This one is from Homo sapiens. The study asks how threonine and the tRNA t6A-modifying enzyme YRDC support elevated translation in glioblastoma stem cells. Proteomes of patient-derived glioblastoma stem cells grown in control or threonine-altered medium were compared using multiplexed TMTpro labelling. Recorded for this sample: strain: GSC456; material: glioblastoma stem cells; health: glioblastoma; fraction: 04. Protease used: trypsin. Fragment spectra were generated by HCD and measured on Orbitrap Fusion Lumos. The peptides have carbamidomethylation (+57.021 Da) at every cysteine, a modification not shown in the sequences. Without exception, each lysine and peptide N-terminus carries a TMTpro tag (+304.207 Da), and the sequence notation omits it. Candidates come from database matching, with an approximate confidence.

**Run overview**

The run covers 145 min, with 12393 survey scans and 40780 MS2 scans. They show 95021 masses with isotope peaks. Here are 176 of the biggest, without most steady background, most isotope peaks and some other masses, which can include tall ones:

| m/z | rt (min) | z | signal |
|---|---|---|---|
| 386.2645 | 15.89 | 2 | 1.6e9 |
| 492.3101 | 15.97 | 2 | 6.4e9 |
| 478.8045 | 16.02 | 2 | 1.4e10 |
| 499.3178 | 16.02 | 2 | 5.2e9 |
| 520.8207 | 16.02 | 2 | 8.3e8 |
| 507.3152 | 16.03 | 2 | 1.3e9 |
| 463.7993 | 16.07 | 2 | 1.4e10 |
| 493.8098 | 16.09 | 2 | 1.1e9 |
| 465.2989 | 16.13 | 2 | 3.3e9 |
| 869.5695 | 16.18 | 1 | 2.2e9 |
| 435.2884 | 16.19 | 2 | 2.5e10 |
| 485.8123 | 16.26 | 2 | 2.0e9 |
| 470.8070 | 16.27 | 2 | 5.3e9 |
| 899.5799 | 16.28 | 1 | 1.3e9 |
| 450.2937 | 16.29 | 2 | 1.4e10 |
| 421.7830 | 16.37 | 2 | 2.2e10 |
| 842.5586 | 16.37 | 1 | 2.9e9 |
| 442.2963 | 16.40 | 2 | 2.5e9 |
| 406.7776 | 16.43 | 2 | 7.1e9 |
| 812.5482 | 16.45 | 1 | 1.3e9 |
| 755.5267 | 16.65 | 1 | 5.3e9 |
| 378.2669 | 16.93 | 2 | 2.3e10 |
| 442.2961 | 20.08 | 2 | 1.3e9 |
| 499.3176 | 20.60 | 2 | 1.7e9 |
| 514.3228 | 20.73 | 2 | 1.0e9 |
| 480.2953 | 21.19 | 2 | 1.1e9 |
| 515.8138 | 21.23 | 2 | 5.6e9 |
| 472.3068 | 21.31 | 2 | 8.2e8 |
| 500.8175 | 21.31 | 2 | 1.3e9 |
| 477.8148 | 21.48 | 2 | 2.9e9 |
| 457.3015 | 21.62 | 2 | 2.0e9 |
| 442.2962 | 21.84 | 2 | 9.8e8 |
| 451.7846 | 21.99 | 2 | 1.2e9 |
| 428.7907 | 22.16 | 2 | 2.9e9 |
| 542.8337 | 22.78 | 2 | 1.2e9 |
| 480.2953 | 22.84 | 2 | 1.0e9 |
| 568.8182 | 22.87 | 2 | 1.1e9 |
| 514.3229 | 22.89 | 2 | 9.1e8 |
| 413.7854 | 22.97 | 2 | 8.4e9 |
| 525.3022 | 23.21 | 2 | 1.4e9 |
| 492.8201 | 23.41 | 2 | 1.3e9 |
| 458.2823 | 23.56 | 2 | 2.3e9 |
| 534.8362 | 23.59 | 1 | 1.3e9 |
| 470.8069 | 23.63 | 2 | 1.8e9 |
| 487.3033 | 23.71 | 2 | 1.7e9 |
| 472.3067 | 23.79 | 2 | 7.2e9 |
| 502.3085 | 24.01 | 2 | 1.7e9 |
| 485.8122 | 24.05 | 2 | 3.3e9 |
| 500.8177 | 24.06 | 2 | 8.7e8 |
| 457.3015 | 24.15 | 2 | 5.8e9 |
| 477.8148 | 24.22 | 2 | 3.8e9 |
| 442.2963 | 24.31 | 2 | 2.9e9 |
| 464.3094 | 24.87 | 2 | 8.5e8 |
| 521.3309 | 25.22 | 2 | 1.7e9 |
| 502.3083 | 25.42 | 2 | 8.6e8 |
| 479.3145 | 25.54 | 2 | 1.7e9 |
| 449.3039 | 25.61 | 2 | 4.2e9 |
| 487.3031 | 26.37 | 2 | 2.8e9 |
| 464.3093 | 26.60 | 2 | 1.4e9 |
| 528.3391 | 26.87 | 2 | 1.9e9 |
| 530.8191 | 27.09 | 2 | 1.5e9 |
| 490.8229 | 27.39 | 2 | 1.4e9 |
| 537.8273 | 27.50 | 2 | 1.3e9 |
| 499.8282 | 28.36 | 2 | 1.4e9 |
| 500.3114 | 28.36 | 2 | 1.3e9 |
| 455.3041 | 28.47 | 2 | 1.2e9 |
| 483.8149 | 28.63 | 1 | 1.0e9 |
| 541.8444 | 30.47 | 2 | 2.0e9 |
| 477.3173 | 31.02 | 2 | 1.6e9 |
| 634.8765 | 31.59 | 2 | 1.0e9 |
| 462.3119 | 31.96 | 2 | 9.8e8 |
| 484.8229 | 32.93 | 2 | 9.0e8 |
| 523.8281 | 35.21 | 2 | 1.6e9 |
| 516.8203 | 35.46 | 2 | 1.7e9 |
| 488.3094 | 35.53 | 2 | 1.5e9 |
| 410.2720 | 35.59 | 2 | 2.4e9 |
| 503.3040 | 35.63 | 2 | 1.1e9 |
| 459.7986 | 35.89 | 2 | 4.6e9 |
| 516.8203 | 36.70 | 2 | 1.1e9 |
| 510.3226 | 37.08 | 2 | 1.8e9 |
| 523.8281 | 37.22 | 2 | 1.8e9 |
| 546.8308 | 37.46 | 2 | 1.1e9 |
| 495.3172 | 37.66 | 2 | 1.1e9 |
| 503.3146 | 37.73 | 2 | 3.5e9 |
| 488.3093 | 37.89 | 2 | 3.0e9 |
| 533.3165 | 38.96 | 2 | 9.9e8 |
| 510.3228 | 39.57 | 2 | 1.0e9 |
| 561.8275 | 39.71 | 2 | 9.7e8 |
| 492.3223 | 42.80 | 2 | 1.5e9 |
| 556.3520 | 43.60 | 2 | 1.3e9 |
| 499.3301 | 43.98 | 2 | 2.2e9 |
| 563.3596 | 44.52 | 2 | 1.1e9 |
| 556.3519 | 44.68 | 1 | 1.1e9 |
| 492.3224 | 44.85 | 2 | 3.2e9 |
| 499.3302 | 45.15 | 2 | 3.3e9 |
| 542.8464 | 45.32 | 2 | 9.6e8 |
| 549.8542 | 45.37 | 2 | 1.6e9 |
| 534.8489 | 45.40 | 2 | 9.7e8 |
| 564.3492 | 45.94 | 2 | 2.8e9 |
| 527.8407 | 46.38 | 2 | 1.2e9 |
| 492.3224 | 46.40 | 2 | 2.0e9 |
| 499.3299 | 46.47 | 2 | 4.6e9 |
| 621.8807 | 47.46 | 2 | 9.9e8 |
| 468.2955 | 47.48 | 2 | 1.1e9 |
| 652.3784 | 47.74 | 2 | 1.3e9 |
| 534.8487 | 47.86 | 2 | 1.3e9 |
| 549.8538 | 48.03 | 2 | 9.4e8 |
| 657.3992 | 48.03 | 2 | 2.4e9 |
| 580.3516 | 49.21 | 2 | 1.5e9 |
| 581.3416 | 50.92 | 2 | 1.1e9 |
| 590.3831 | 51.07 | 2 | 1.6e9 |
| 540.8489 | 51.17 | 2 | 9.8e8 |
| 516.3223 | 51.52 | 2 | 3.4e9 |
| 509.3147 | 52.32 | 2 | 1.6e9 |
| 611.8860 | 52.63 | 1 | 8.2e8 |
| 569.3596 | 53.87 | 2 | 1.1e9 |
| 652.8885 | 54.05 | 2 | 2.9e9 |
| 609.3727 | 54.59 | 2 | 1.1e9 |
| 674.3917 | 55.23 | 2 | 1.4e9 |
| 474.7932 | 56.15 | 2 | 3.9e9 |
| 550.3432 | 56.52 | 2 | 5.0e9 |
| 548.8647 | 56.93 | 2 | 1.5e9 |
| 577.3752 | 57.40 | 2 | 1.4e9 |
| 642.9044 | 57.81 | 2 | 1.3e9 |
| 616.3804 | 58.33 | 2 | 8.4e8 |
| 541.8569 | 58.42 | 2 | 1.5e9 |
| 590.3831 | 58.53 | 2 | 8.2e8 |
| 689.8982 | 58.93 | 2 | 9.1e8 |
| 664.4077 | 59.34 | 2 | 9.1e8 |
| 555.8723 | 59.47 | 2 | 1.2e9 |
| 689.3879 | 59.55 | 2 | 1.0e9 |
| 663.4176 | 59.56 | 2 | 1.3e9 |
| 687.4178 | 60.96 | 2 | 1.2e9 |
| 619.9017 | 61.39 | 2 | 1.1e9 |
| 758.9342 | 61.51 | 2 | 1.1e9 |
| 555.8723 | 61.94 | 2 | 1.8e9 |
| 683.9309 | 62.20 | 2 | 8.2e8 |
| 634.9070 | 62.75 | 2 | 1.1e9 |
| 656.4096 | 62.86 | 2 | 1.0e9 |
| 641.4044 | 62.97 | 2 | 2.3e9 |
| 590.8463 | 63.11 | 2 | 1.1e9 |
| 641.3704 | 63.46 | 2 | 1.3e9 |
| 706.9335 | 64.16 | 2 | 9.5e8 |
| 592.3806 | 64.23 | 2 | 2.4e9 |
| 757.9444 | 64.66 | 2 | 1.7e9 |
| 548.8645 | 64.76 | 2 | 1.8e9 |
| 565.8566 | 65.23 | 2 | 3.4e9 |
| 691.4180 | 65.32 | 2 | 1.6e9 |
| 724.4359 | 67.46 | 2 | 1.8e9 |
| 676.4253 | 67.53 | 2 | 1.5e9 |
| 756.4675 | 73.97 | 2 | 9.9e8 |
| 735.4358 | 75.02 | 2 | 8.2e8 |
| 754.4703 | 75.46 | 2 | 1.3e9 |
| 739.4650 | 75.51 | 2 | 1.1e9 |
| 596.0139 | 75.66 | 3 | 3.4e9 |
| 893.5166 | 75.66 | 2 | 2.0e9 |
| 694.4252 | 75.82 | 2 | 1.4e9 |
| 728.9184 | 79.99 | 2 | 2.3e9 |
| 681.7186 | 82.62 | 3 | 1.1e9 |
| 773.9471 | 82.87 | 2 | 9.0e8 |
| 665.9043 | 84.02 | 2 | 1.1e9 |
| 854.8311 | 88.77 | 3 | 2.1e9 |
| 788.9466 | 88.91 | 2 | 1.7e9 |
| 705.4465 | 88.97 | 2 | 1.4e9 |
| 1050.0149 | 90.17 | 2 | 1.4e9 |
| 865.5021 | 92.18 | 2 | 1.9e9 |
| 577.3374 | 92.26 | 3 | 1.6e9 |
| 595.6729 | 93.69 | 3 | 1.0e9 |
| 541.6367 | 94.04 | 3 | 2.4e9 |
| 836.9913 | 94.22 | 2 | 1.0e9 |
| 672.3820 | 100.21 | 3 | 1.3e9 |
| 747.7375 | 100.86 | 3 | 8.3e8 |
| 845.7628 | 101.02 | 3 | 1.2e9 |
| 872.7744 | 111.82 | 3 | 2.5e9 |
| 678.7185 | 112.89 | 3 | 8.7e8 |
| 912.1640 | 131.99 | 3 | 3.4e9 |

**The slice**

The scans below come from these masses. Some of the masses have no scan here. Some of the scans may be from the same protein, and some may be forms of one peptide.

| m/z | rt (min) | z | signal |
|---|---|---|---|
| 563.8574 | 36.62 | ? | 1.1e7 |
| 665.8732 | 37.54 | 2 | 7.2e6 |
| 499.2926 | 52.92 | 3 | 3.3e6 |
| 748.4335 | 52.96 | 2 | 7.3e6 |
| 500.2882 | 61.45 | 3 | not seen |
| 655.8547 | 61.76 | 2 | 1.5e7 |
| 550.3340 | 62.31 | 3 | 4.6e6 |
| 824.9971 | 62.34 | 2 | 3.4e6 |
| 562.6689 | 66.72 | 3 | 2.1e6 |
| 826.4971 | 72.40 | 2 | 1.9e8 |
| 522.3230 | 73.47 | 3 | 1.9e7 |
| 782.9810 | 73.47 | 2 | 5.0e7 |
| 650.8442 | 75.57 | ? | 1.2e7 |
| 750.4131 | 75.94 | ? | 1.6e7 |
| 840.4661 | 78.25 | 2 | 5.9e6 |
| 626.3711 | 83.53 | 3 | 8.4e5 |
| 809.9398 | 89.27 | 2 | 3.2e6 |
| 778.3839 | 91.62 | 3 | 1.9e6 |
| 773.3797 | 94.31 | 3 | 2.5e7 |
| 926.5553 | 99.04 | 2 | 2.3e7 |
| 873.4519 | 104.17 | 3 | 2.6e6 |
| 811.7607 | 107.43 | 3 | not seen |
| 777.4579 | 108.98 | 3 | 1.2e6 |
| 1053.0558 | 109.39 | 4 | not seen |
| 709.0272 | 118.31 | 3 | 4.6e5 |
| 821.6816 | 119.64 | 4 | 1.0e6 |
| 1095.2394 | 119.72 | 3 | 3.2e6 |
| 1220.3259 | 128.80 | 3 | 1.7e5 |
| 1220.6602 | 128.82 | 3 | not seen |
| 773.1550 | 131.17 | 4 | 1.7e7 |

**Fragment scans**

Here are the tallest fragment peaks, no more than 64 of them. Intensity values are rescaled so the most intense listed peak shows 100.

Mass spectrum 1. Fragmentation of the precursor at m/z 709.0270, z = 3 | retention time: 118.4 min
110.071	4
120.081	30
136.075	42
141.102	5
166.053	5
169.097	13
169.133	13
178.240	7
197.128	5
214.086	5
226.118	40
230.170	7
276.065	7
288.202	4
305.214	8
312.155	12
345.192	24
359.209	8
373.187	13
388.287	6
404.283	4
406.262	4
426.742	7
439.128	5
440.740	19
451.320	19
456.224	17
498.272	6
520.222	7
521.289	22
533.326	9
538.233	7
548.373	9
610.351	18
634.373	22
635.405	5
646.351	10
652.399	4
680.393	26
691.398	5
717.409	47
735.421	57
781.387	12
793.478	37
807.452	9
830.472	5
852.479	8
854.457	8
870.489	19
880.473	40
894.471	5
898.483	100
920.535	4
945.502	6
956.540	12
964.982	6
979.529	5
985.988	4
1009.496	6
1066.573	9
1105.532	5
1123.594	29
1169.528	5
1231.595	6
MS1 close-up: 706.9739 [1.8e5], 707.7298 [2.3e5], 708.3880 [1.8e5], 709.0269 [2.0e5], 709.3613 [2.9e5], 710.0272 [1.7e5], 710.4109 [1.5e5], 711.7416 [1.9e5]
Proposed peptides: {"VEFLYCDLASM(ox)TSIR": "99%"}
Identified fragments:
- 136.075: imm Y
- 793.478: b(4)
- 120.081: imm F
- 680.393: b(3)
- 956.540: b(5)
- 781.387: y(7)
- 646.351: y(6)-CH4SO
- 533.326: b(2)
- 305.214: tag ion
- 1009.496: y(9)
- 945.502: y(9)-CH4SO
- 1231.595: b(7)
- 894.471: y(8)
- 1105.532: y(10)-CH4SO
- 830.472: y(8)-CH4SO
- 1169.528: y(10)
- 439.128: internal YCD
- 404.283: b(1)
- 288.202: y(2)
- 652.399: a(3)

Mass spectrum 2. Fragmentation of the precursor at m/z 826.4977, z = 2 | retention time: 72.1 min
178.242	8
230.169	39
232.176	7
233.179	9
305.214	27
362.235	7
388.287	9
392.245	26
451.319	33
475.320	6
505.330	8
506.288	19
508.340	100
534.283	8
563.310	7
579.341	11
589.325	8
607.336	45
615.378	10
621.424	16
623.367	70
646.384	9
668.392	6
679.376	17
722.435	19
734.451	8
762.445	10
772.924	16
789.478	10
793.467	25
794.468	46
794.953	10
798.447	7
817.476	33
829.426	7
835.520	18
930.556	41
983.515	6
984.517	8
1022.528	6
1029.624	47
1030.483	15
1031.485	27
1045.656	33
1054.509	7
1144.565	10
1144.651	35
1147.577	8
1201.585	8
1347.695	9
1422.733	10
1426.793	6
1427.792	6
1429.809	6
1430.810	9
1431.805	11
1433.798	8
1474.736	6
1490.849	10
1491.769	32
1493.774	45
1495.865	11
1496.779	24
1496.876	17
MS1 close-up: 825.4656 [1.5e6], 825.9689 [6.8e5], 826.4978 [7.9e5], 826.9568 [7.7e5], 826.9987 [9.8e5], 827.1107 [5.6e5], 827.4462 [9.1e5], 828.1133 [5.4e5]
Proposed peptides: {"SNTPILVDGK": "99%"}
Identified fragments:
- 508.340: y(2)
- 623.367: y(3)
- 1029.624: b(7)
- 607.336: b(3)
- 930.556: b(6)
- 1144.651: b(8)
- 1045.656: y(7)
- 817.476: b(5)
- 451.319: y(1)
- 305.214: tag ion
- 392.245: b(1)
- 506.288: b(2)
- 722.435: y(4)
- 835.520: y(5)
- 579.341: a(3)
- 789.478: a(5)
- 589.325: b(3)-H2O

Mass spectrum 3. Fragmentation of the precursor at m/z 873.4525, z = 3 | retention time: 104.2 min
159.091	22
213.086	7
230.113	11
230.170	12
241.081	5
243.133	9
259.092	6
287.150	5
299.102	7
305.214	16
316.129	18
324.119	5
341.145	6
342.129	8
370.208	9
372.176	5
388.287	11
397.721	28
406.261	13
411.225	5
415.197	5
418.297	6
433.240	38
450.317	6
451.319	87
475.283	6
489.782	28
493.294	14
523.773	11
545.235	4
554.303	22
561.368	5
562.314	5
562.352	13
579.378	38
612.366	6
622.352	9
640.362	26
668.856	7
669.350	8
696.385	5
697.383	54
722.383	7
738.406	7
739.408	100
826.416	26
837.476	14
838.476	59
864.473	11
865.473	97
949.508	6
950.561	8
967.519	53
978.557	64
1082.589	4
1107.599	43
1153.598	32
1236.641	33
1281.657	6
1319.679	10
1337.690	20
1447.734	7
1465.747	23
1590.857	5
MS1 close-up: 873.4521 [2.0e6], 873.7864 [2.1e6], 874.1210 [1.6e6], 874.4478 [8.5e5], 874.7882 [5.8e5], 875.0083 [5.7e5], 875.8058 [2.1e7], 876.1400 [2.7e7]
Proposed peptides: {"TSFGPALEETQWEVCQK": "99%"}
Identified fragments:
- 739.408: y(3)
- 865.473: b(6)
- 451.319: y(1)
- 978.557: b(7)
- 838.476: y(4)
- 697.383: b(4)
- 967.519: y(5)
- 1107.599: b(8)
- 579.378: y(2)
- 1236.641: b(9)
- 1153.598: y(6)
- 640.362: b(3)
- 1465.747: b(11)
- 159.091: imm W
- 1337.690: b(10)
- 316.129: internal WE
- 305.214: tag ion
- 837.476: a(6)
- 493.294: b(2)
- 406.261: b(1)
- 562.352: y(2)-NH3
- 230.113: internal TQ
- 1319.679: b(10)-H2O
- 243.133: internal LE
- 370.208: y(3)^2
- 622.352: b(3)-H2O
- 950.561: a(7)
- 1447.734: b(11)-H2O
- 722.383: y(3)-NH3
- 612.366: a(3)
- 475.283: b(2)-H2O
- 949.508: y(5)-H2O
- 259.092: internal EE
- 1281.657: y(7)
- 372.176: internal LEE
- 415.197: internal WEV
- 411.225: y(4)-NH3^2
- 561.368: y(2)-H2O
- 241.081: internal EE-H2O
- 545.235: internal ETQW

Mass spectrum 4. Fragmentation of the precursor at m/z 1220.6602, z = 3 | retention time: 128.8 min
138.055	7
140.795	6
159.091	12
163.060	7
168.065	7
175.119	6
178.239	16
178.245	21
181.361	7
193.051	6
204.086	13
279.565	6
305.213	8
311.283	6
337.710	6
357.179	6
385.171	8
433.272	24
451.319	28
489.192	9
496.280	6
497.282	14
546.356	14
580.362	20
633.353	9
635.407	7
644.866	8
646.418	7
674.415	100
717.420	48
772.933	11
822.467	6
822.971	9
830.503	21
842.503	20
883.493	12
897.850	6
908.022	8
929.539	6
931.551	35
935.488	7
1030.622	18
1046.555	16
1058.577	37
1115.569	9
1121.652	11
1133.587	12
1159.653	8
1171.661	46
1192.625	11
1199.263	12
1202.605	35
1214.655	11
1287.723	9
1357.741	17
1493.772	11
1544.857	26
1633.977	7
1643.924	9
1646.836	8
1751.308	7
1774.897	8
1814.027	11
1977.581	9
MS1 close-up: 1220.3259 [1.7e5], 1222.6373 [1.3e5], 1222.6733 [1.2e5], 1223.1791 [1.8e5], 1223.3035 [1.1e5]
Proposed peptides: {"QLQPASELWSSDGAAGLVGSLQEVTIHEK via the M+1 peak": "99%"}
Identified fragments:
- 674.415: b(3)
- 717.420: y(3)
- 1171.661: b(8)
- 1058.577: b(7)
- 931.551: y(5)
- 451.319: y(1)
- 1544.857: y(11)
- 433.272: b(1)
- 830.503: y(4)
- 580.362: y(2)
- 842.503: b(5)
- 1030.622: y(6)
- 1357.741: b(9)
- 546.356: b(2)
- 159.091: imm W
- 1814.027: y(14)
- 1214.655: prec-NH3^3
- 772.933: y(11)^2
- 1287.723: y(8)
- 1643.924: y(12)
- 822.971: y(12)^2+i
- 385.171: internal PASE
- 1774.897: b(14)
- 1159.653: y(7)
- 305.213: tag ion
- 1646.836: b(12)
- 646.418: a(3)
- 929.539: b(6)
- 822.467: y(12)^2
- 357.179: internal QEV

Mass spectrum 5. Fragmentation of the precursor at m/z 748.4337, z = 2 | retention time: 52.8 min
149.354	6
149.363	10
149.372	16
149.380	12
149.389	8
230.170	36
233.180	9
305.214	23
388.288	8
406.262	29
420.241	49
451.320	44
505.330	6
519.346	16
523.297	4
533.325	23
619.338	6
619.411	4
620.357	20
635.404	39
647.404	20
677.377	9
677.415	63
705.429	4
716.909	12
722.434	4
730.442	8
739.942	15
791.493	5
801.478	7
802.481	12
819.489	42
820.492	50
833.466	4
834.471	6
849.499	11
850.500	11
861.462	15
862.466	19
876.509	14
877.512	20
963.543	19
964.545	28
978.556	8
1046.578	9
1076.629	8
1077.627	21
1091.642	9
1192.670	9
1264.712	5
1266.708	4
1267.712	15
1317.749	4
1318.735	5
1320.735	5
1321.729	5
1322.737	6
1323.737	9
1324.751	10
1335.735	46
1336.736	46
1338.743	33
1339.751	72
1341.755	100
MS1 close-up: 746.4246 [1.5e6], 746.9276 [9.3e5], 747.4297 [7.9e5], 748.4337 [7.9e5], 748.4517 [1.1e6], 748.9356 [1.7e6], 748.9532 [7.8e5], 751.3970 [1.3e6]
Proposed peptides: {"DISGPSPSK": "99%"}
Identified fragments:
- 420.241: b(1)
- 451.320: y(1)
- 819.489: y(5)
- 635.404: y(3)
- 533.325: b(2)
- 305.214: tag ion
- 620.357: b(3)
- 963.543: y(7)
- 861.462: b(6)
- 876.509: y(6)
- 677.377: b(4)
- 1076.629: y(8)
- 801.478: y(5)-H2O
- 505.330: a(2)
- 722.434: y(4)
- 833.466: a(6)

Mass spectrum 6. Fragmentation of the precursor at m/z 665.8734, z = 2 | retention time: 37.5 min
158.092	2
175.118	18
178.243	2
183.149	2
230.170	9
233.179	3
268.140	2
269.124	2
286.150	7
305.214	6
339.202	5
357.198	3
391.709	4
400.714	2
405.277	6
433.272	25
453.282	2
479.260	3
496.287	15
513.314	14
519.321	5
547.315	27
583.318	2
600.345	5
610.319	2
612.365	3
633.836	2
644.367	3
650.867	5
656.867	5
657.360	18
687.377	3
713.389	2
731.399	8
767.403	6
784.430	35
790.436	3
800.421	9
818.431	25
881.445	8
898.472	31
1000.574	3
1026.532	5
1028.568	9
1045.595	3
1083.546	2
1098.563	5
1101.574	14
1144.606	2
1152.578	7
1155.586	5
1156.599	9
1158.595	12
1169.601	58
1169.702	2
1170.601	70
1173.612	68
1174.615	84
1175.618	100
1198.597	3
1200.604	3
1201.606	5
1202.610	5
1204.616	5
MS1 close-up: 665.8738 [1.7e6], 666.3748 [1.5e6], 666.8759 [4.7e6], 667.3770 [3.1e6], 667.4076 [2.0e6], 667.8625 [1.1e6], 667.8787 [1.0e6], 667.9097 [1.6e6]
Proposed peptides: {"QNPSSPLQR": "99%"}
Identified fragments:
- 784.430: y(7)
- 898.472: y(8)
- 547.315: b(2)
- 818.431: b(5)
- 433.272: b(1)
- 175.118: y(1)
- 657.360: prec-NH3^2
- 496.287: y(4)-NH3
- 513.314: y(4)
- 1028.568: b(7)
- 800.421: b(5)-H2O
- 731.399: b(4)
- 881.445: y(8)-NH3
- 286.150: y(2)-NH3
- 305.214: tag ion
- 767.403: y(7)-NH3
- 405.277: a(1)
- 600.345: y(5)
- 339.202: internal PLQ
- 656.867: prec-H2O^2
- 519.321: a(2)
- 790.436: a(5)
- 1000.574: a(7)
- 687.377: y(6)
- 644.367: b(3)
- 583.318: y(5)-NH3
- 158.092: y(1)-NH3
- 713.389: b(4)-H2O
- 610.319: internal PSSPLQ

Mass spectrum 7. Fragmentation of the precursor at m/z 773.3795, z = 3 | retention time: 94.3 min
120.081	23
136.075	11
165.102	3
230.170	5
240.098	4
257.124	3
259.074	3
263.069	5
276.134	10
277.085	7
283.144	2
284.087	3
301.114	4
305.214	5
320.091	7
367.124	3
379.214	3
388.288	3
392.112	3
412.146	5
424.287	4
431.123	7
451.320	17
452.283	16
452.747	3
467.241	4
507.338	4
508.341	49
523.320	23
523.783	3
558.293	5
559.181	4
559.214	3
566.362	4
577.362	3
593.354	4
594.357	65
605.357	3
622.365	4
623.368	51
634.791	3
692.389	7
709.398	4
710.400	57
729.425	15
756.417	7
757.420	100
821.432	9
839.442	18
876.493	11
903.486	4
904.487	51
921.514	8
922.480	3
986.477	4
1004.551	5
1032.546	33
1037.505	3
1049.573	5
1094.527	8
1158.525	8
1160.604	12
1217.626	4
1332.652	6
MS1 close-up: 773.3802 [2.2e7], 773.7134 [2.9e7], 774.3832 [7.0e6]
Proposed peptides: {"FAAYFQQGDM(ox)ESN(deam)GK": "99%"}
Identified fragments:
- 757.420: b(4)
- 594.357: b(3)
- 710.400: y(4)
- 623.368: y(3)
- 904.487: b(5)
- 508.341: y(2)
- 1032.546: b(6)
- 523.320: b(2)
- 120.081: imm F
- 839.442: y(5)
- 451.320: y(1)
- 452.283: b(1)
- 729.425: a(4)
- 1160.604: b(7)
- 136.075: imm Y
- 876.493: a(5)
- 276.134: internal FQ
- 821.432: y(5)-H2O
- 1094.527: y(8)-CH4SO
- 1158.525: y(8)
- 320.091: internal GDM(ox)
- 277.085: internal M(ox)E
- 692.389: y(4)-H2O
- 1332.652: b(9)
- 1004.551: a(6)
- 305.214: tag ion
- 263.069: internal DM(ox)
- 301.114: internal QGD
- 986.477: y(6)
- 424.287: a(1)
- 566.362: a(3)
- 1217.626: b(8)
- 922.480: y(6)-CH4SO
- 634.791: y(9)-H2O^2
- 259.074: internal M(ox)E-H2O
- 1037.505: y(7)-CH4SO
- 605.357: y(3)-H2O
- 257.124: internal QQ
- 392.112: internal DM(ox)E

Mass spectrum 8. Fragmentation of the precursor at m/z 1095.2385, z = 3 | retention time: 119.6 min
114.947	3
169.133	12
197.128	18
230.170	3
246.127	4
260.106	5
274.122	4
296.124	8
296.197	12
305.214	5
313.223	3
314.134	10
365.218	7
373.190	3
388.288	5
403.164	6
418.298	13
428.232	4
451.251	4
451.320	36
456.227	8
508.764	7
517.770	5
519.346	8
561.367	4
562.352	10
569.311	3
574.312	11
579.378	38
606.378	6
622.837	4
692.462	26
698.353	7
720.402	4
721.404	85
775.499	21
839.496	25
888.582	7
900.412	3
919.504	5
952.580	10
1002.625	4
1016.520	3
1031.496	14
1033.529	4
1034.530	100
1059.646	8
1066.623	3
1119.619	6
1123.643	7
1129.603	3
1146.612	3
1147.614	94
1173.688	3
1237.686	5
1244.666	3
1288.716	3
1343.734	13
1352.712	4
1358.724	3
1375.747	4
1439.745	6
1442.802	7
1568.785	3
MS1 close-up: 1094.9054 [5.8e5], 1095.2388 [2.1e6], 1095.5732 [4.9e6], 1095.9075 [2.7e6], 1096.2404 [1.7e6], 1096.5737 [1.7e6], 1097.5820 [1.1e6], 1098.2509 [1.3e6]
Proposed peptides: {"LTSDPTDIPVVCLESDNGNIM(ox)IQK": "99%"}
Identified fragments:
- 1034.530: b(7)
- 1147.614: b(8)
- 721.404: b(4)
- 579.378: y(2)
- 451.320: y(1)
- 692.462: y(3)
- 839.496: y(4)
- 775.499: y(4)-CH4SO
- 197.128: internal PV
- 418.298: b(1)
- 1343.734: b(10)
- 296.197: internal PVV
- 169.133: internal PV-CO
- 314.134: internal DPT
- 562.352: y(2)-NH3
- 952.580: y(5)
- 296.124: internal DPT-H2O
- 456.227: internal PVVC
- 1059.646: y(7)-CH4SO
- 519.346: b(2)
- 1442.802: b(11)
- 1123.643: y(7)
- 888.582: y(5)-CH4SO
- 698.353: internal PVVCLE
- 1439.745: y(10)
- 403.164: internal CLE
- 606.378: b(3)
- 1119.619: a(8)
- 919.504: b(6)
- 305.214: tag ion
- 260.106: internal VC
- 1237.686: y(8)
- 246.127: internal CL-CO
- 274.122: internal CL
- 561.367: y(2)-H2O
- 1352.712: y(9)
- 1002.625: y(6)-CH4SO
- 1375.747: y(10)-CH4SO
- 1066.623: y(6)
- 1173.688: y(8)-CH4SO
- 1016.520: b(7)-H2O
- 569.311: internal PVVCL
- 1129.603: b(8)-H2O
- 1568.785: y(11)
- 1288.716: y(9)-CH4SO
- 373.190: internal VCL
- 1244.666: b(9)

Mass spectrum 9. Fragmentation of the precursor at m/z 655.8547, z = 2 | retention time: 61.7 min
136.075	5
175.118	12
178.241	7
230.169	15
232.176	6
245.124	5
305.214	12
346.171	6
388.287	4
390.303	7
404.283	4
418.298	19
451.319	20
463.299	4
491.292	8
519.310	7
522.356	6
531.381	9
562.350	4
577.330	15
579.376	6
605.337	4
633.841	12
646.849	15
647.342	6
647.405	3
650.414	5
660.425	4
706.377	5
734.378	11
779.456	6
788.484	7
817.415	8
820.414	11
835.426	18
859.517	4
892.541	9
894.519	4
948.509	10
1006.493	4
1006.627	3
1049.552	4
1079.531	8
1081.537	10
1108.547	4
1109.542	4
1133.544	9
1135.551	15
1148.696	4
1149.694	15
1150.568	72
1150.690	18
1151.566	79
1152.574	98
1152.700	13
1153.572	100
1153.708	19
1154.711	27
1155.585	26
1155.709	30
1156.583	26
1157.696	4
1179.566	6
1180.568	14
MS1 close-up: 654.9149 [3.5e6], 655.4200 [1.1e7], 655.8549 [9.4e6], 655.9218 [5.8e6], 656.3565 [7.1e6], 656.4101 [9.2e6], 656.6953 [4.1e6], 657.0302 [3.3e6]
Proposed peptides: {"WNETLTSR": "99%"}
Identified fragments:
- 835.426: b(4)
- 577.330: y(5)
- 646.849: prec-H2O^2
- 175.118: y(1)
- 305.214: tag ion
- 734.378: b(3)
- 820.414: y(7)
- 948.509: b(5)
- 491.292: b(1)
- 817.415: b(4)-H2O
- 647.342: prec-NH3^2
- 346.171: y(3)-NH3
- 706.377: y(6)
- 245.124: y(2)-NH3
- 463.299: a(1)
- 605.337: b(2)
- 1049.552: b(6)

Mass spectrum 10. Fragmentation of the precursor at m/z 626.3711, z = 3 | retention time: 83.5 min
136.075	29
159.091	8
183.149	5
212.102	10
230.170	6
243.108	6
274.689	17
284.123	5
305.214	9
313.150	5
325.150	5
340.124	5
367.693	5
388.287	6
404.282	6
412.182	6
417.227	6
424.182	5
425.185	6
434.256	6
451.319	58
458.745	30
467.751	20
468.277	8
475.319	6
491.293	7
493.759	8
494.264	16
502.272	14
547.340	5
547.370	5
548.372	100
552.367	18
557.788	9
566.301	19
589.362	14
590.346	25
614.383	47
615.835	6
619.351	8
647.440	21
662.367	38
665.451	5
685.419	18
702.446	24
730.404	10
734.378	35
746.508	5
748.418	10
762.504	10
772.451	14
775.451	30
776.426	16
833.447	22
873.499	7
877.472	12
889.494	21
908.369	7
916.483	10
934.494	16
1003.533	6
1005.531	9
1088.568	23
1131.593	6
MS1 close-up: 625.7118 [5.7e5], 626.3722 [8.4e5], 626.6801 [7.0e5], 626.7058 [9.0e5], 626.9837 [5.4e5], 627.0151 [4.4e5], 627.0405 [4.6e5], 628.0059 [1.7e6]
Proposed peptides: {"ELDINNQVVPK": "99%"}
Identified fragments:
- 548.372: y(2)
- 451.319: y(1)
- 662.367: b(3)
- 775.451: b(4)
- 889.494: b(5)
- 647.440: y(3)
- 274.689: y(2)^2
- 305.214: tag ion
- 1131.593: b(7)
- 1003.533: b(6)
- 434.256: b(1)
- 746.508: y(4)
- 547.340: b(2)

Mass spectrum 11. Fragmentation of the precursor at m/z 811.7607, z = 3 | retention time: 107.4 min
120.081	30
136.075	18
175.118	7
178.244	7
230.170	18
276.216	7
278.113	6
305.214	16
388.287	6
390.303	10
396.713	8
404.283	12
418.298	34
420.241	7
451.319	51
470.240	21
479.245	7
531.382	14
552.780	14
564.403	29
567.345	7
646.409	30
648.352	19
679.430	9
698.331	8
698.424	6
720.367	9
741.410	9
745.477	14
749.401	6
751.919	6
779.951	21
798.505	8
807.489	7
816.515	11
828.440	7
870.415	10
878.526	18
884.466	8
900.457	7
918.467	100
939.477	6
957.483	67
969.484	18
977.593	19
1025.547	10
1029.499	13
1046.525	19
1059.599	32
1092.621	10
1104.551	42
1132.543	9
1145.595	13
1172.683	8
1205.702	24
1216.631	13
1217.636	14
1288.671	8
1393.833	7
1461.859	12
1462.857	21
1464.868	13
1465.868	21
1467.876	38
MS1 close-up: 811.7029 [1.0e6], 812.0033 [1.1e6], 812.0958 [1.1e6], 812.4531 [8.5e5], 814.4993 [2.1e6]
Proposed peptides: {"VYSSSEFLAVQPTPTFAER": "99%"}
Identified fragments:
- 918.467: y(8)
- 957.483: b(6)
- 1104.551: b(7)
- 120.081: imm F
- 1046.525: y(9)
- 136.075: imm Y
- 305.214: tag ion
- 1217.636: b(8)
- 1145.595: y(10)
- 1029.499: y(9)-NH3
- 1216.631: y(11)
- 404.283: b(1)
- 720.367: y(6)
- 741.410: b(4)
- 1288.671: b(9)
- 828.440: b(5)
- 175.118: y(1)
- 567.345: b(2)
- 900.457: y(8)-H2O
- 939.477: b(6)-H2O
Probably co-isolated: ILDVAQDLK (2+, m/z 812.00): y(1) 451.319, b(2) 531.382, y(2) 564.403, b(3) 646.409, y(3) 679.430, b(4) 745.477, y(4) 807.489, b(5) 816.515, y(5) 878.526, y(6) 977.593, b(7) 1059.599, y(7) 1092.621, b(8) 1172.683, y(8) 1205.702

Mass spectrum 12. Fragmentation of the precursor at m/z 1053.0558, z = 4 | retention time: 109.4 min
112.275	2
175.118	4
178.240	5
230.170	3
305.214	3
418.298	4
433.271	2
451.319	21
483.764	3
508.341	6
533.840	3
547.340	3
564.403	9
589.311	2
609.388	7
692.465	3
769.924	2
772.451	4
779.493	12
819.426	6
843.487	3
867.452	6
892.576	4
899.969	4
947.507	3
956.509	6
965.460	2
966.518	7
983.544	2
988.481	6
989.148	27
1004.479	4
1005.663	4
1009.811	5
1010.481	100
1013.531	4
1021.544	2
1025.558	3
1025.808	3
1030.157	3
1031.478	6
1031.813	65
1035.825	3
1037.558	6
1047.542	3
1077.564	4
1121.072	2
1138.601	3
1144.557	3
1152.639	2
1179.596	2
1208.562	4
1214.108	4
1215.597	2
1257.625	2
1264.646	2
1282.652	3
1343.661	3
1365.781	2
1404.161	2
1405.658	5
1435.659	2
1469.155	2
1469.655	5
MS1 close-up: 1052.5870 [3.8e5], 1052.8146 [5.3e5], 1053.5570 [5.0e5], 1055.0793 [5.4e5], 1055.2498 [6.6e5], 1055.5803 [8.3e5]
Proposed peptides: {"LESKPSN(deam)GDSSSINQSADSGGTDNFVLISQLK": "95%"}
Identified fragments:
- 451.319: y(1)
- 779.493: y(4)
- 564.403: y(2)
- 956.509: b(13)^2
- 1214.108: b(18)^2
- 1077.564: b(15)^2
- 892.576: y(5)
- 1013.531: b(14)^2
- 1005.663: y(6)
- 418.298: b(1)
- 899.969: b(12)^2
- 692.465: y(3)
- 533.840: b(4)^2
- 947.507: b(13)-H2O^2
- 305.214: tag ion
- 547.340: b(2)
- 1121.072: b(16)^2
- 1264.646: y(31)^3
- 1257.625: b(19)^2
- 1365.781: b(7)

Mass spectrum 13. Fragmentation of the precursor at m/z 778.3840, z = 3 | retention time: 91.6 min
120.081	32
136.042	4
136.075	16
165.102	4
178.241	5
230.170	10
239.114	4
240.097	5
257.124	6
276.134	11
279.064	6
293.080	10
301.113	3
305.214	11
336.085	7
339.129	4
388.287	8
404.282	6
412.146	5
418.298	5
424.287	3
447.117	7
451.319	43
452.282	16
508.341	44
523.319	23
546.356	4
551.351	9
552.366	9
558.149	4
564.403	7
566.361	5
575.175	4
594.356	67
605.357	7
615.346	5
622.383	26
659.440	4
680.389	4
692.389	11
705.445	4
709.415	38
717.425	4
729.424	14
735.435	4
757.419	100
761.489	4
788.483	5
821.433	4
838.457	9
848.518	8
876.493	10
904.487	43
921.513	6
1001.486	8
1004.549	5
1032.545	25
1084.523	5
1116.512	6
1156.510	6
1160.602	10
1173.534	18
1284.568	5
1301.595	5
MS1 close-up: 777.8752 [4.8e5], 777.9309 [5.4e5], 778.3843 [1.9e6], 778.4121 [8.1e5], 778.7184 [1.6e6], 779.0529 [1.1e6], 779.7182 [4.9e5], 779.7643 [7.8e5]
Relative to scan 7, this peptide measures about 15.01 Da heavier. Shared peaks include that scan's b(2), b(3), b(4), b(5), b(6), b(7), y(1) and y(2). Shifted by that mass: that scan's y(6) to 1001.486, y(8) to 1173.534.
Proposed peptides: {"FAAYFQQGDM(diox)ESNGK": "90%"}
Identified fragments:
- 757.419: b(4)
- 594.356: b(3)
- 508.341: y(2)
- 904.487: b(5)
- 451.319: y(1)
- 709.415: y(4)
- 120.081: imm F
- 622.383: y(3)
- 1032.545: b(6)
- 523.319: b(2)
- 1173.534: y(8)
- 136.075: imm Y
- 452.282: b(1)
- 729.424: a(4)
- 276.134: internal FQ
- 305.214: tag ion
- 692.389: y(4)-NH3
- 876.493: a(5)
- 293.080: internal M(diox)E
- 1160.602: b(7)
- 838.457: y(5)
- 1001.486: y(6)
- 605.357: y(3)-NH3
- 336.085: internal GDM(diox)
- 1156.510: y(8)-NH3
- 257.124: internal QQ
- 279.064: internal DM(diox)
- 1116.512: y(7)
- 566.361: a(3)
- 1004.549: a(6)
- 1284.568: y(9)-NH3
- 1301.595: y(9)
- 821.433: y(5)-NH3
- 301.113: internal QGD
- 424.287: a(1)

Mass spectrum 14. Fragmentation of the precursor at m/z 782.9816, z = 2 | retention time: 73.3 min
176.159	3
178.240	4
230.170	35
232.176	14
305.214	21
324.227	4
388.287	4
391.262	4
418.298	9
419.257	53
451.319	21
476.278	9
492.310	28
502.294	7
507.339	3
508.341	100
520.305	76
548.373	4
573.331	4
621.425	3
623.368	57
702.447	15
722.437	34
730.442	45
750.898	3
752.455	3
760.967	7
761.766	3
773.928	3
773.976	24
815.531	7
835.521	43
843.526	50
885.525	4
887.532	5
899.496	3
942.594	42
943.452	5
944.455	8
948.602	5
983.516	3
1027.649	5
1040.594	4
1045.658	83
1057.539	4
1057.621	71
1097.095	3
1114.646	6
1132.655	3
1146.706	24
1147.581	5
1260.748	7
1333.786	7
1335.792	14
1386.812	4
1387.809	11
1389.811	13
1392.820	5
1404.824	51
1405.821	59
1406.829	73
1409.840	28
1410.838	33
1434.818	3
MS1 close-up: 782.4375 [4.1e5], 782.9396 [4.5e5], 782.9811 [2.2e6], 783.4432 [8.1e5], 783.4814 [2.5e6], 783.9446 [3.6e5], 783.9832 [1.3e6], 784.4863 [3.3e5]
Relative to scan 2, the neutral mass is about 87.03 Da lighter. Recurring here: that scan's y(1), y(2), y(3), y(4), y(5) and y(7). Shifted by that mass: scan 2's b(2) to 419.257 (b(1) here), b(3) to 520.305 (b(2) here), b(5) to 730.442 (b(4) here), b(6) to 843.526 (b(5) here), b(7) to 942.594 (b(6) here).
Proposed peptides: {"NTPILVDGK": "99%"}
Identified fragments:
- 508.341: y(2)
- 1045.658: y(7)
- 520.305: b(2)
- 1057.621: b(7)
- 623.368: y(3)
- 419.257: b(1)
- 843.526: b(5)
- 730.442: b(4)
- 835.521: y(5)
- 942.594: b(6)
- 722.437: y(4)
- 492.310: a(2)
- 1146.706: y(8)
- 773.976: prec-H2O^2
- 451.319: y(1)
- 305.214: tag ion
- 702.447: a(4)
- 815.531: a(5)
- 502.294: b(2)-H2O
- 1114.646: b(8)
- 1027.649: y(7)-H2O
- 948.602: y(6)
- 324.227: internal PIL
- 391.262: a(1)
- 1040.594: b(7)-NH3

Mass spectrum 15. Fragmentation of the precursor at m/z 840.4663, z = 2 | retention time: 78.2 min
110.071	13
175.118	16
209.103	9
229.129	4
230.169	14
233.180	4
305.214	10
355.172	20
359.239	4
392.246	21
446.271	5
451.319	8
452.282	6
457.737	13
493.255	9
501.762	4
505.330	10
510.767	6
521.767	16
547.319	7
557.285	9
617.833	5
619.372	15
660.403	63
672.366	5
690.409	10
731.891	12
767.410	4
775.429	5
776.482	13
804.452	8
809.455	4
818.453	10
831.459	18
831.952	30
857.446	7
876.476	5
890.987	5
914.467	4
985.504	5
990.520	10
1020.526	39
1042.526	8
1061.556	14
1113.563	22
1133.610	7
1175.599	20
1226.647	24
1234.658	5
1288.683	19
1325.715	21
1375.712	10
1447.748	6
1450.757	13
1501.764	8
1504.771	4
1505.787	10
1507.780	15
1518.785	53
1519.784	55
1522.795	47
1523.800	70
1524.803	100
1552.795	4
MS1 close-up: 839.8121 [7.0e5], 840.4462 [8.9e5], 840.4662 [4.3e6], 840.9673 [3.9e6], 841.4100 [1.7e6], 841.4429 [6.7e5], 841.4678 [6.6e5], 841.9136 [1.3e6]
Proposed peptides: {"SLNANTDITSLAR": "99%"}
Identified fragments:
- 660.403: y(6)
- 1020.526: b(7)
- 831.952: prec-NH3^2
- 392.246: b(1)
- 1175.599: y(11)
- 1288.683: y(12)
- 831.459: prec-H2O^2
- 175.118: y(1)
- 619.372: b(3)
- 1061.556: y(10)
- 305.214: tag ion
- 690.409: b(4)
- 990.520: y(9)
- 505.330: b(2)
- 804.452: b(5)
- 1133.610: b(8)
- 547.319: y(5)
- 876.476: y(8)
- 446.271: y(4)
- 775.429: y(7)
- 1234.658: b(9)
- 229.129: y(2)-NH3
- 359.239: y(3)

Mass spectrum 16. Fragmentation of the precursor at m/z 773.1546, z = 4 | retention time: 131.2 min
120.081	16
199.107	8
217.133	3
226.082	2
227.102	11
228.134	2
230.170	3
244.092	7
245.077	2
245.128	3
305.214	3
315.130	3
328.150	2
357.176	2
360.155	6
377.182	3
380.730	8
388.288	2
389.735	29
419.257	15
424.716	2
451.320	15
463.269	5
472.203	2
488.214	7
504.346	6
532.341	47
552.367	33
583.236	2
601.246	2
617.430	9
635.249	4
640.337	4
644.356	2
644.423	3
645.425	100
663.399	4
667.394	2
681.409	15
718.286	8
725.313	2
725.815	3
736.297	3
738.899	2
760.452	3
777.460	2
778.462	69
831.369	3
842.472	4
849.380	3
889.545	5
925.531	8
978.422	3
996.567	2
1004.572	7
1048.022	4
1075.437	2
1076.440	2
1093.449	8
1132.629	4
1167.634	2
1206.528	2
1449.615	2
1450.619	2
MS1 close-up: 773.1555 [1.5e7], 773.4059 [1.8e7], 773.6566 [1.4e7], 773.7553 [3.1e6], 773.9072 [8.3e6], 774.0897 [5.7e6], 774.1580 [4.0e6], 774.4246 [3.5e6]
Proposed peptides: {"NLIPFDQM(ox)TIEDLNEAFPETK": "99%"}
Identified fragments:
- 645.425: b(3)
- 778.462: y(4)
- 532.341: b(2)
- 552.367: y(2)
- 389.735: y(4)^2
- 120.081: imm F
- 419.257: b(1)
- 451.320: y(1)
- 681.409: y(3)
- 227.102: internal PE
- 617.430: a(3)
- 380.730: y(4)-H2O^2
- 199.107: internal PE-CO
- 925.531: y(5)
- 488.214: internal PFDQ
- 244.092: internal DQ
- 1004.572: b(6)
- 360.155: internal PFD
- 504.346: a(2)
- 463.269: y(5)^2
- 889.545: b(5)
- 1132.629: b(7)
- 663.399: y(3)-H2O
- 635.249: internal PFDQM(ox)
- 315.130: internal NEA
- 736.297: internal PFDQM(ox)T
- 760.452: y(4)-H2O
- 245.128: internal PF
- 217.133: internal PF-CO
- 305.214: tag ion
- 996.567: y(6)
- 328.150: internal PET
- 472.203: internal EDLN
- 357.176: internal LNE
- 228.134: internal LN
- 245.077: internal ED

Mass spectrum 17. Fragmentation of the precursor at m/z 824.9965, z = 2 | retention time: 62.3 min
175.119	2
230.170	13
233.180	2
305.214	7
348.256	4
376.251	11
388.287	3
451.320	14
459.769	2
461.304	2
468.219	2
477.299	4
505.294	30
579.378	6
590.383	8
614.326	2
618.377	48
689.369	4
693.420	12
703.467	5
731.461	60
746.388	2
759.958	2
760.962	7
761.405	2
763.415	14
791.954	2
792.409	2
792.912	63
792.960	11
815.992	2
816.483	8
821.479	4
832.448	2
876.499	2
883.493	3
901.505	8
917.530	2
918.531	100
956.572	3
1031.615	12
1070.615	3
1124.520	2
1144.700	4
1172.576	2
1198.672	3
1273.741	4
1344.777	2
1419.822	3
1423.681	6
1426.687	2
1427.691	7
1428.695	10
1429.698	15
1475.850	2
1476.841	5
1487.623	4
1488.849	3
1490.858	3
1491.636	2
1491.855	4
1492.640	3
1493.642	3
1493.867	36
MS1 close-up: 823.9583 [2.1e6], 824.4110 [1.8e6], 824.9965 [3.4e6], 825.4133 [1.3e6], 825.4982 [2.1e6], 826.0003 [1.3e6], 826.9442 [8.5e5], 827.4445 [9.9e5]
Proposed peptides: {"AEIIPQNQK": "99%"}
Identified fragments:
- 918.531: y(5)
- 731.461: b(4)
- 618.377: b(3)
- 505.294: b(2)
- 451.320: y(1)
- 1031.615: y(6)
- 693.420: y(3)
- 376.251: b(1)
- 590.383: a(3)
- 816.483: prec-NH3^2
- 901.505: y(5)-NH3
- 305.214: tag ion
- 579.378: y(2)
- 703.467: a(4)
- 821.479: y(4)
- 348.256: a(1)
- 477.299: a(2)
- 1273.741: y(8)
- 1144.700: y(7)
- 956.572: b(6)
- 1198.672: b(8)
- 1070.615: b(7)
- 815.992: prec-H2O^2
- 459.769: y(5)^2
- 468.219: internal PQNQ

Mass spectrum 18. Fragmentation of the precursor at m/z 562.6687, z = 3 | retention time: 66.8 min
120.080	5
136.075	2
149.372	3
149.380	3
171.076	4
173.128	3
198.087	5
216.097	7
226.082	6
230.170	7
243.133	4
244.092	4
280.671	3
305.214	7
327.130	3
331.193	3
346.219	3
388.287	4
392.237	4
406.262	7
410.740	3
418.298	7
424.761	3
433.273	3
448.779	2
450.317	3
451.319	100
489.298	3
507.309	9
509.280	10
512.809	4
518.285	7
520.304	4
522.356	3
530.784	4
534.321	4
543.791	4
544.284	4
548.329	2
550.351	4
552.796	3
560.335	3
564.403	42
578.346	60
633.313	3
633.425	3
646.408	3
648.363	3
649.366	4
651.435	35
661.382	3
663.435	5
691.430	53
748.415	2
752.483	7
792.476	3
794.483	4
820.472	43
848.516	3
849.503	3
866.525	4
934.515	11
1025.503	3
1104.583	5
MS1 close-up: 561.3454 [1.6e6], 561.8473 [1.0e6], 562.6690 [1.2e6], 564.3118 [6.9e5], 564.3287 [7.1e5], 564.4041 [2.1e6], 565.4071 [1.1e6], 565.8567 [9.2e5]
Proposed peptides: {"TTALENTSIK": "99%"}
Identified fragments:
- 451.319: y(1)
- 578.346: b(3)
- 691.430: b(4)
- 820.472: b(5)
- 564.403: y(2)
- 651.435: y(3)
- 934.515: b(6)
- 507.309: b(2)
- 752.483: y(4)
- 406.262: b(1)
- 216.097: internal NT
- 305.214: tag ion
- 226.082: internal EN-H2O
- 1104.583: b(8)-H2O
- 198.087: internal NT-H2O
- 663.435: a(4)
- 866.525: y(5)
- 244.092: internal EN
- 243.133: internal LE
- 550.351: a(3)
- 849.503: y(5)-NH3
- 489.298: b(2)-H2O
- 560.335: b(3)-H2O
- 792.476: a(5)
- 633.425: y(3)-H2O
- 424.761: y(5)-H2O^2
- 848.516: y(5)-H2O

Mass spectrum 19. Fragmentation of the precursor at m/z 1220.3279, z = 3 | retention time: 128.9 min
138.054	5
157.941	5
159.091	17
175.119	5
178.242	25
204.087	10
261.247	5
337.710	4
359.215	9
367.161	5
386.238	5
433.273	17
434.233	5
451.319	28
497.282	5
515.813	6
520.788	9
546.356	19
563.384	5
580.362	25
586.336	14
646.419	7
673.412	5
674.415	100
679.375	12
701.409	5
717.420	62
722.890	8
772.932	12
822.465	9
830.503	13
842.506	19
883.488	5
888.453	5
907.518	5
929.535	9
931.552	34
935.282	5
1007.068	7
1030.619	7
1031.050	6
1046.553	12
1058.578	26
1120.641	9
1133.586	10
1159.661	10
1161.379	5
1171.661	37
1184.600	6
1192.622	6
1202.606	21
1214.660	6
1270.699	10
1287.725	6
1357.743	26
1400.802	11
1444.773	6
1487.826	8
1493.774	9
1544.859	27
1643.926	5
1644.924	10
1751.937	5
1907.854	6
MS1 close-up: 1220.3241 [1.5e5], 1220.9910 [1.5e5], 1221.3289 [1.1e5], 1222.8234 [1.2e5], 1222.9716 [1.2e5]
Proposed peptides: {"QLQPASELWSSDGAAGLVGSLQEVTIHEK": "99%"}
Identified fragments:
- 674.415: b(3)
- 717.420: y(3)
- 1171.661: b(8)
- 931.552: y(5)
- 451.319: y(1)
- 1544.859: y(11)
- 1357.743: b(9)
- 1058.578: b(7)
- 580.362: y(2)
- 546.356: b(2)
- 842.506: b(5)
- 433.273: b(1)
- 159.091: imm W
- 830.503: y(4)
- 772.932: y(11)^2
- 1400.802: y(9)
- 1159.661: y(7)
- 1270.699: y(8)-NH3
- 929.535: b(6)
- 822.465: y(12)^2
- 359.215: y(3)^2
- 1487.826: y(10)
- 1030.619: y(6)
- 646.419: a(3)
- 1007.068: y(17)^2
- 1287.725: y(8)
- 515.813: y(6)^2
- 1444.773: b(10)
- 1643.926: y(12)
- 907.518: y(14)^2

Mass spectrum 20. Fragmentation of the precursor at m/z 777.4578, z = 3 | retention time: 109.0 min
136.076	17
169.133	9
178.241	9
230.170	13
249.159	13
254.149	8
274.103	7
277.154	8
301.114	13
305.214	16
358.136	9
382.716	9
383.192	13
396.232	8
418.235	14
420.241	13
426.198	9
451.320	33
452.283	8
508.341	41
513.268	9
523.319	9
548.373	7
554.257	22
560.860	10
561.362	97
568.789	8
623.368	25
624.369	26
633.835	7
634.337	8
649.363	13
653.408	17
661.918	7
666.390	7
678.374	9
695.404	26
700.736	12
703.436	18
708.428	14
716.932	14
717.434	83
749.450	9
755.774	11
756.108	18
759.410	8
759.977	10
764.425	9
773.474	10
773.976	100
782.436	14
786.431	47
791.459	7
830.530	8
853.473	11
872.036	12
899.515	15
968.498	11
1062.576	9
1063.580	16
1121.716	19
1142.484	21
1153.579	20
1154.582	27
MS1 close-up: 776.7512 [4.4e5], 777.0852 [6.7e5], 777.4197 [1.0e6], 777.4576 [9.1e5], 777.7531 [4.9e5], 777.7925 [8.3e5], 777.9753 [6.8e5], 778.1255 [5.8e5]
Proposed peptides: {"KVGLDPSQLPVGENGIV": "90%"}
Identified fragments:
- 773.976: b(9)^2
- 561.362: b(5)^2
- 717.434: b(8)^2
- 554.257: internal PVGENG
- 1121.716: b(5)
- 653.408: b(7)^2
- 305.214: tag ion
- 708.428: b(8)-H2O^2
- 301.114: internal GEN
- 383.192: internal GLDP
- 872.036: b(11)^2
- 513.268: y(5)-H2O
- 358.136: internal GENG
- 254.149: internal PVG
Probably co-isolated: FATASADGQIYIYDGK (3+, m/z 776.75): y(1) 451.320, y(2) 508.341, b(2) 523.319, y(3) 623.368, b(3) 624.369, b(4) 695.404, b(5) 782.436, y(4) 786.431, b(6) 853.473, y(5) 899.515, b(7) 968.498, y(6) 1062.576, b(9) 1153.579

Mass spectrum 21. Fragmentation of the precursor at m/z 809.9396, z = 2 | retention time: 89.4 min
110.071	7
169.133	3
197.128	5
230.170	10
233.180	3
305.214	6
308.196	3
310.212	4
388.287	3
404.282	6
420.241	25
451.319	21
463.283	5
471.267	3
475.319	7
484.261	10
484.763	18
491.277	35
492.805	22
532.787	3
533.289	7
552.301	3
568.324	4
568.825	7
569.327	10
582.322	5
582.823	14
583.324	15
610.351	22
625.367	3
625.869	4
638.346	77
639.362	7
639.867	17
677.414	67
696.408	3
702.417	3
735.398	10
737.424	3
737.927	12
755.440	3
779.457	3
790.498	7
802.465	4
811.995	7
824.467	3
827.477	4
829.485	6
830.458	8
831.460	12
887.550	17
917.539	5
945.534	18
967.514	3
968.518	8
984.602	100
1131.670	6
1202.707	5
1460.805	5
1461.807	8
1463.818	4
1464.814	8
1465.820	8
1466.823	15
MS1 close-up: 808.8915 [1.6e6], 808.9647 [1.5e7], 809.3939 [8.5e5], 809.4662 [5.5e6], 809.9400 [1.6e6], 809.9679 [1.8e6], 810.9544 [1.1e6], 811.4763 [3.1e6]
Proposed peptides: not identified

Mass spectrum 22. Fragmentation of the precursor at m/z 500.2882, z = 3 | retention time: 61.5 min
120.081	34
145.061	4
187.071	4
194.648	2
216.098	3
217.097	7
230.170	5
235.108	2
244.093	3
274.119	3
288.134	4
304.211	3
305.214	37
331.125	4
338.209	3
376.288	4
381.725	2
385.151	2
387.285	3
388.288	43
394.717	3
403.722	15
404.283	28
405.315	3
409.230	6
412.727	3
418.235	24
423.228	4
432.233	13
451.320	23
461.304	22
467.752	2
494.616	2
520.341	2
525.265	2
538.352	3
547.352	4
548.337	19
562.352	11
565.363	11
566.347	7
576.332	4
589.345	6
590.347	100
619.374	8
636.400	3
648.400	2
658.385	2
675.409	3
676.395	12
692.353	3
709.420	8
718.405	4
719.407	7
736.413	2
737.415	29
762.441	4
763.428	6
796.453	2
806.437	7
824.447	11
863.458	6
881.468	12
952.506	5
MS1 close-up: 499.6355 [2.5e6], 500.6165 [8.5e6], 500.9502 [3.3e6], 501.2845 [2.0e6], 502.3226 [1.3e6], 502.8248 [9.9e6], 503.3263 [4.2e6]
Proposed peptides: {"QLEMQNK": "90%"}
Identified fragments:
- 305.214: tag ion
- 451.320: y(1)
- 548.337: y(2)-NH3
- 676.395: y(3)-NH3
- 824.447: y(4)
- 565.363: y(2)
- 806.437: b(4)
- 547.352: y(2)-H2O
- 412.727: y(4)^2
- 675.409: b(3)
- 658.385: b(3)-NH3
- 494.616: prec-NH3^3

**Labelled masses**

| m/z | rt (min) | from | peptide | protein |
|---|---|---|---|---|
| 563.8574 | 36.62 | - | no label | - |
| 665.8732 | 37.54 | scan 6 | QNPSSPLQR | GOLM2 |
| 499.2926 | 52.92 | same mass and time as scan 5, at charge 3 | DISGPSPSK | APIP |
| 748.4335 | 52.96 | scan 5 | DISGPSPSK | APIP |
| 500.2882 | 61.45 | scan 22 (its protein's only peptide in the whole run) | QLEMQNK | KIF23 (rests on one peptide) |
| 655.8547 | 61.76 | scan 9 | WNETLTSR | ATP5PD |
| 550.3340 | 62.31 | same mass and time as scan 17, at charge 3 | AEIIPQNQK | ATP5PD |
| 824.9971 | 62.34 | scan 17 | AEIIPQNQK | ATP5PD |
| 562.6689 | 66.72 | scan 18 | TTALENTSIK | MAST3 |
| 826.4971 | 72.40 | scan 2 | SNTPILVDGK | GPI |
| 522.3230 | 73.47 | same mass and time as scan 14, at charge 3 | NTPILVDGK | GPI |
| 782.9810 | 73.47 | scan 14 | NTPILVDGK | GPI |
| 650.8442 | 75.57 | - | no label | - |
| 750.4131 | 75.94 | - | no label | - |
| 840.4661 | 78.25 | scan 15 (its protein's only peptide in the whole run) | SLNANTDITSLAR | KIFAP3 (rests on one peptide) |
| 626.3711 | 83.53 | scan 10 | ELDINNQVVPK | GOLM2 |
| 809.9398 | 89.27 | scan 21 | no label | - |
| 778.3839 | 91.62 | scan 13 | FAAYFQQGDM(diox)ESNGK | GPI |
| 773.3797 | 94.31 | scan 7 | FAAYFQQGDM(ox)ESN(deam)GK | GPI |
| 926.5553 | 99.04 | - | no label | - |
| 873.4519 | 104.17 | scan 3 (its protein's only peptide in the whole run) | TSFGPALEETQWEVCQK | LZTS1 (rests on one peptide) |
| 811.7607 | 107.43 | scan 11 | VYSSSEFLAVQPTPTFAER | MAST3 |
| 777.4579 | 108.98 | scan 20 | KVGLDPSQLPVGENGIV | APIP |
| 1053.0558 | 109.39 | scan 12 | LESKPSN(deam)GDSSSINQSADSGGTDNFVLISQLK | FAM76B |
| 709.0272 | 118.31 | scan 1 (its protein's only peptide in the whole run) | VEFLYCDLASM(ox)TSIR | DHRSX (rests on one peptide) |
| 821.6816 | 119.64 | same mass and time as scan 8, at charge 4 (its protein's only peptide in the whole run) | LTSDPTDIPVVCLESDNGNIM(ox)IQK | LAMTOR5 (rests on one peptide) |
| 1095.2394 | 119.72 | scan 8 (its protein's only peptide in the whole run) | LTSDPTDIPVVCLESDNGNIM(ox)IQK | LAMTOR5 (rests on one peptide) |
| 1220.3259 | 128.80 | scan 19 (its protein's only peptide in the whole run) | QLQPASELWSSDGAAGLVGSLQEVTIHEK | ANAPC1 (rests on one peptide) |
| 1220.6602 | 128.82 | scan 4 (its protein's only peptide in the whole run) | QLQPASELWSSDGAAGLVGSLQEVTIHEK via the M+1 peak | ANAPC1 (rests on one peptide) |
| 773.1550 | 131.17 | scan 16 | NLIPFDQM(ox)TIEDLNEAFPETK | ATP5PD |

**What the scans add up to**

- Scans 2, 7, 13 and 14: 3 peptides of Glucose-6-phosphate isomerase (GPI, P06744). These scans cover residues 107-116 and 348-362 of its 558 residues.
- Scans 5 and 20: 2 peptides of Methylthioribulose-1-phosphate dehydratase (APIP, Q96GX9). These scans cover residues 82-90 and 226-242 of its 242 residues.
- Scans 6 and 10: 2 peptides of Protein GOLM2 (GOLM2, Q6P4E1). These scans cover residues 205-215 and 315-323 of its 436 residues.
- Scans 9, 16 and 17: 3 peptides of ATP synthase peripheral stalk subunit d, mitochondrial (ATP5PD, O75947). These scans cover residues 17-25, 34-41 and 124-144 of its 161 residues.
- Scans 11 and 18: 2 peptides of Microtubule-associated serine/threonine-protein kinase 3 (MAST3, O60307). These scans cover residues 707-725 and 1034-1043 of its 1309 residues.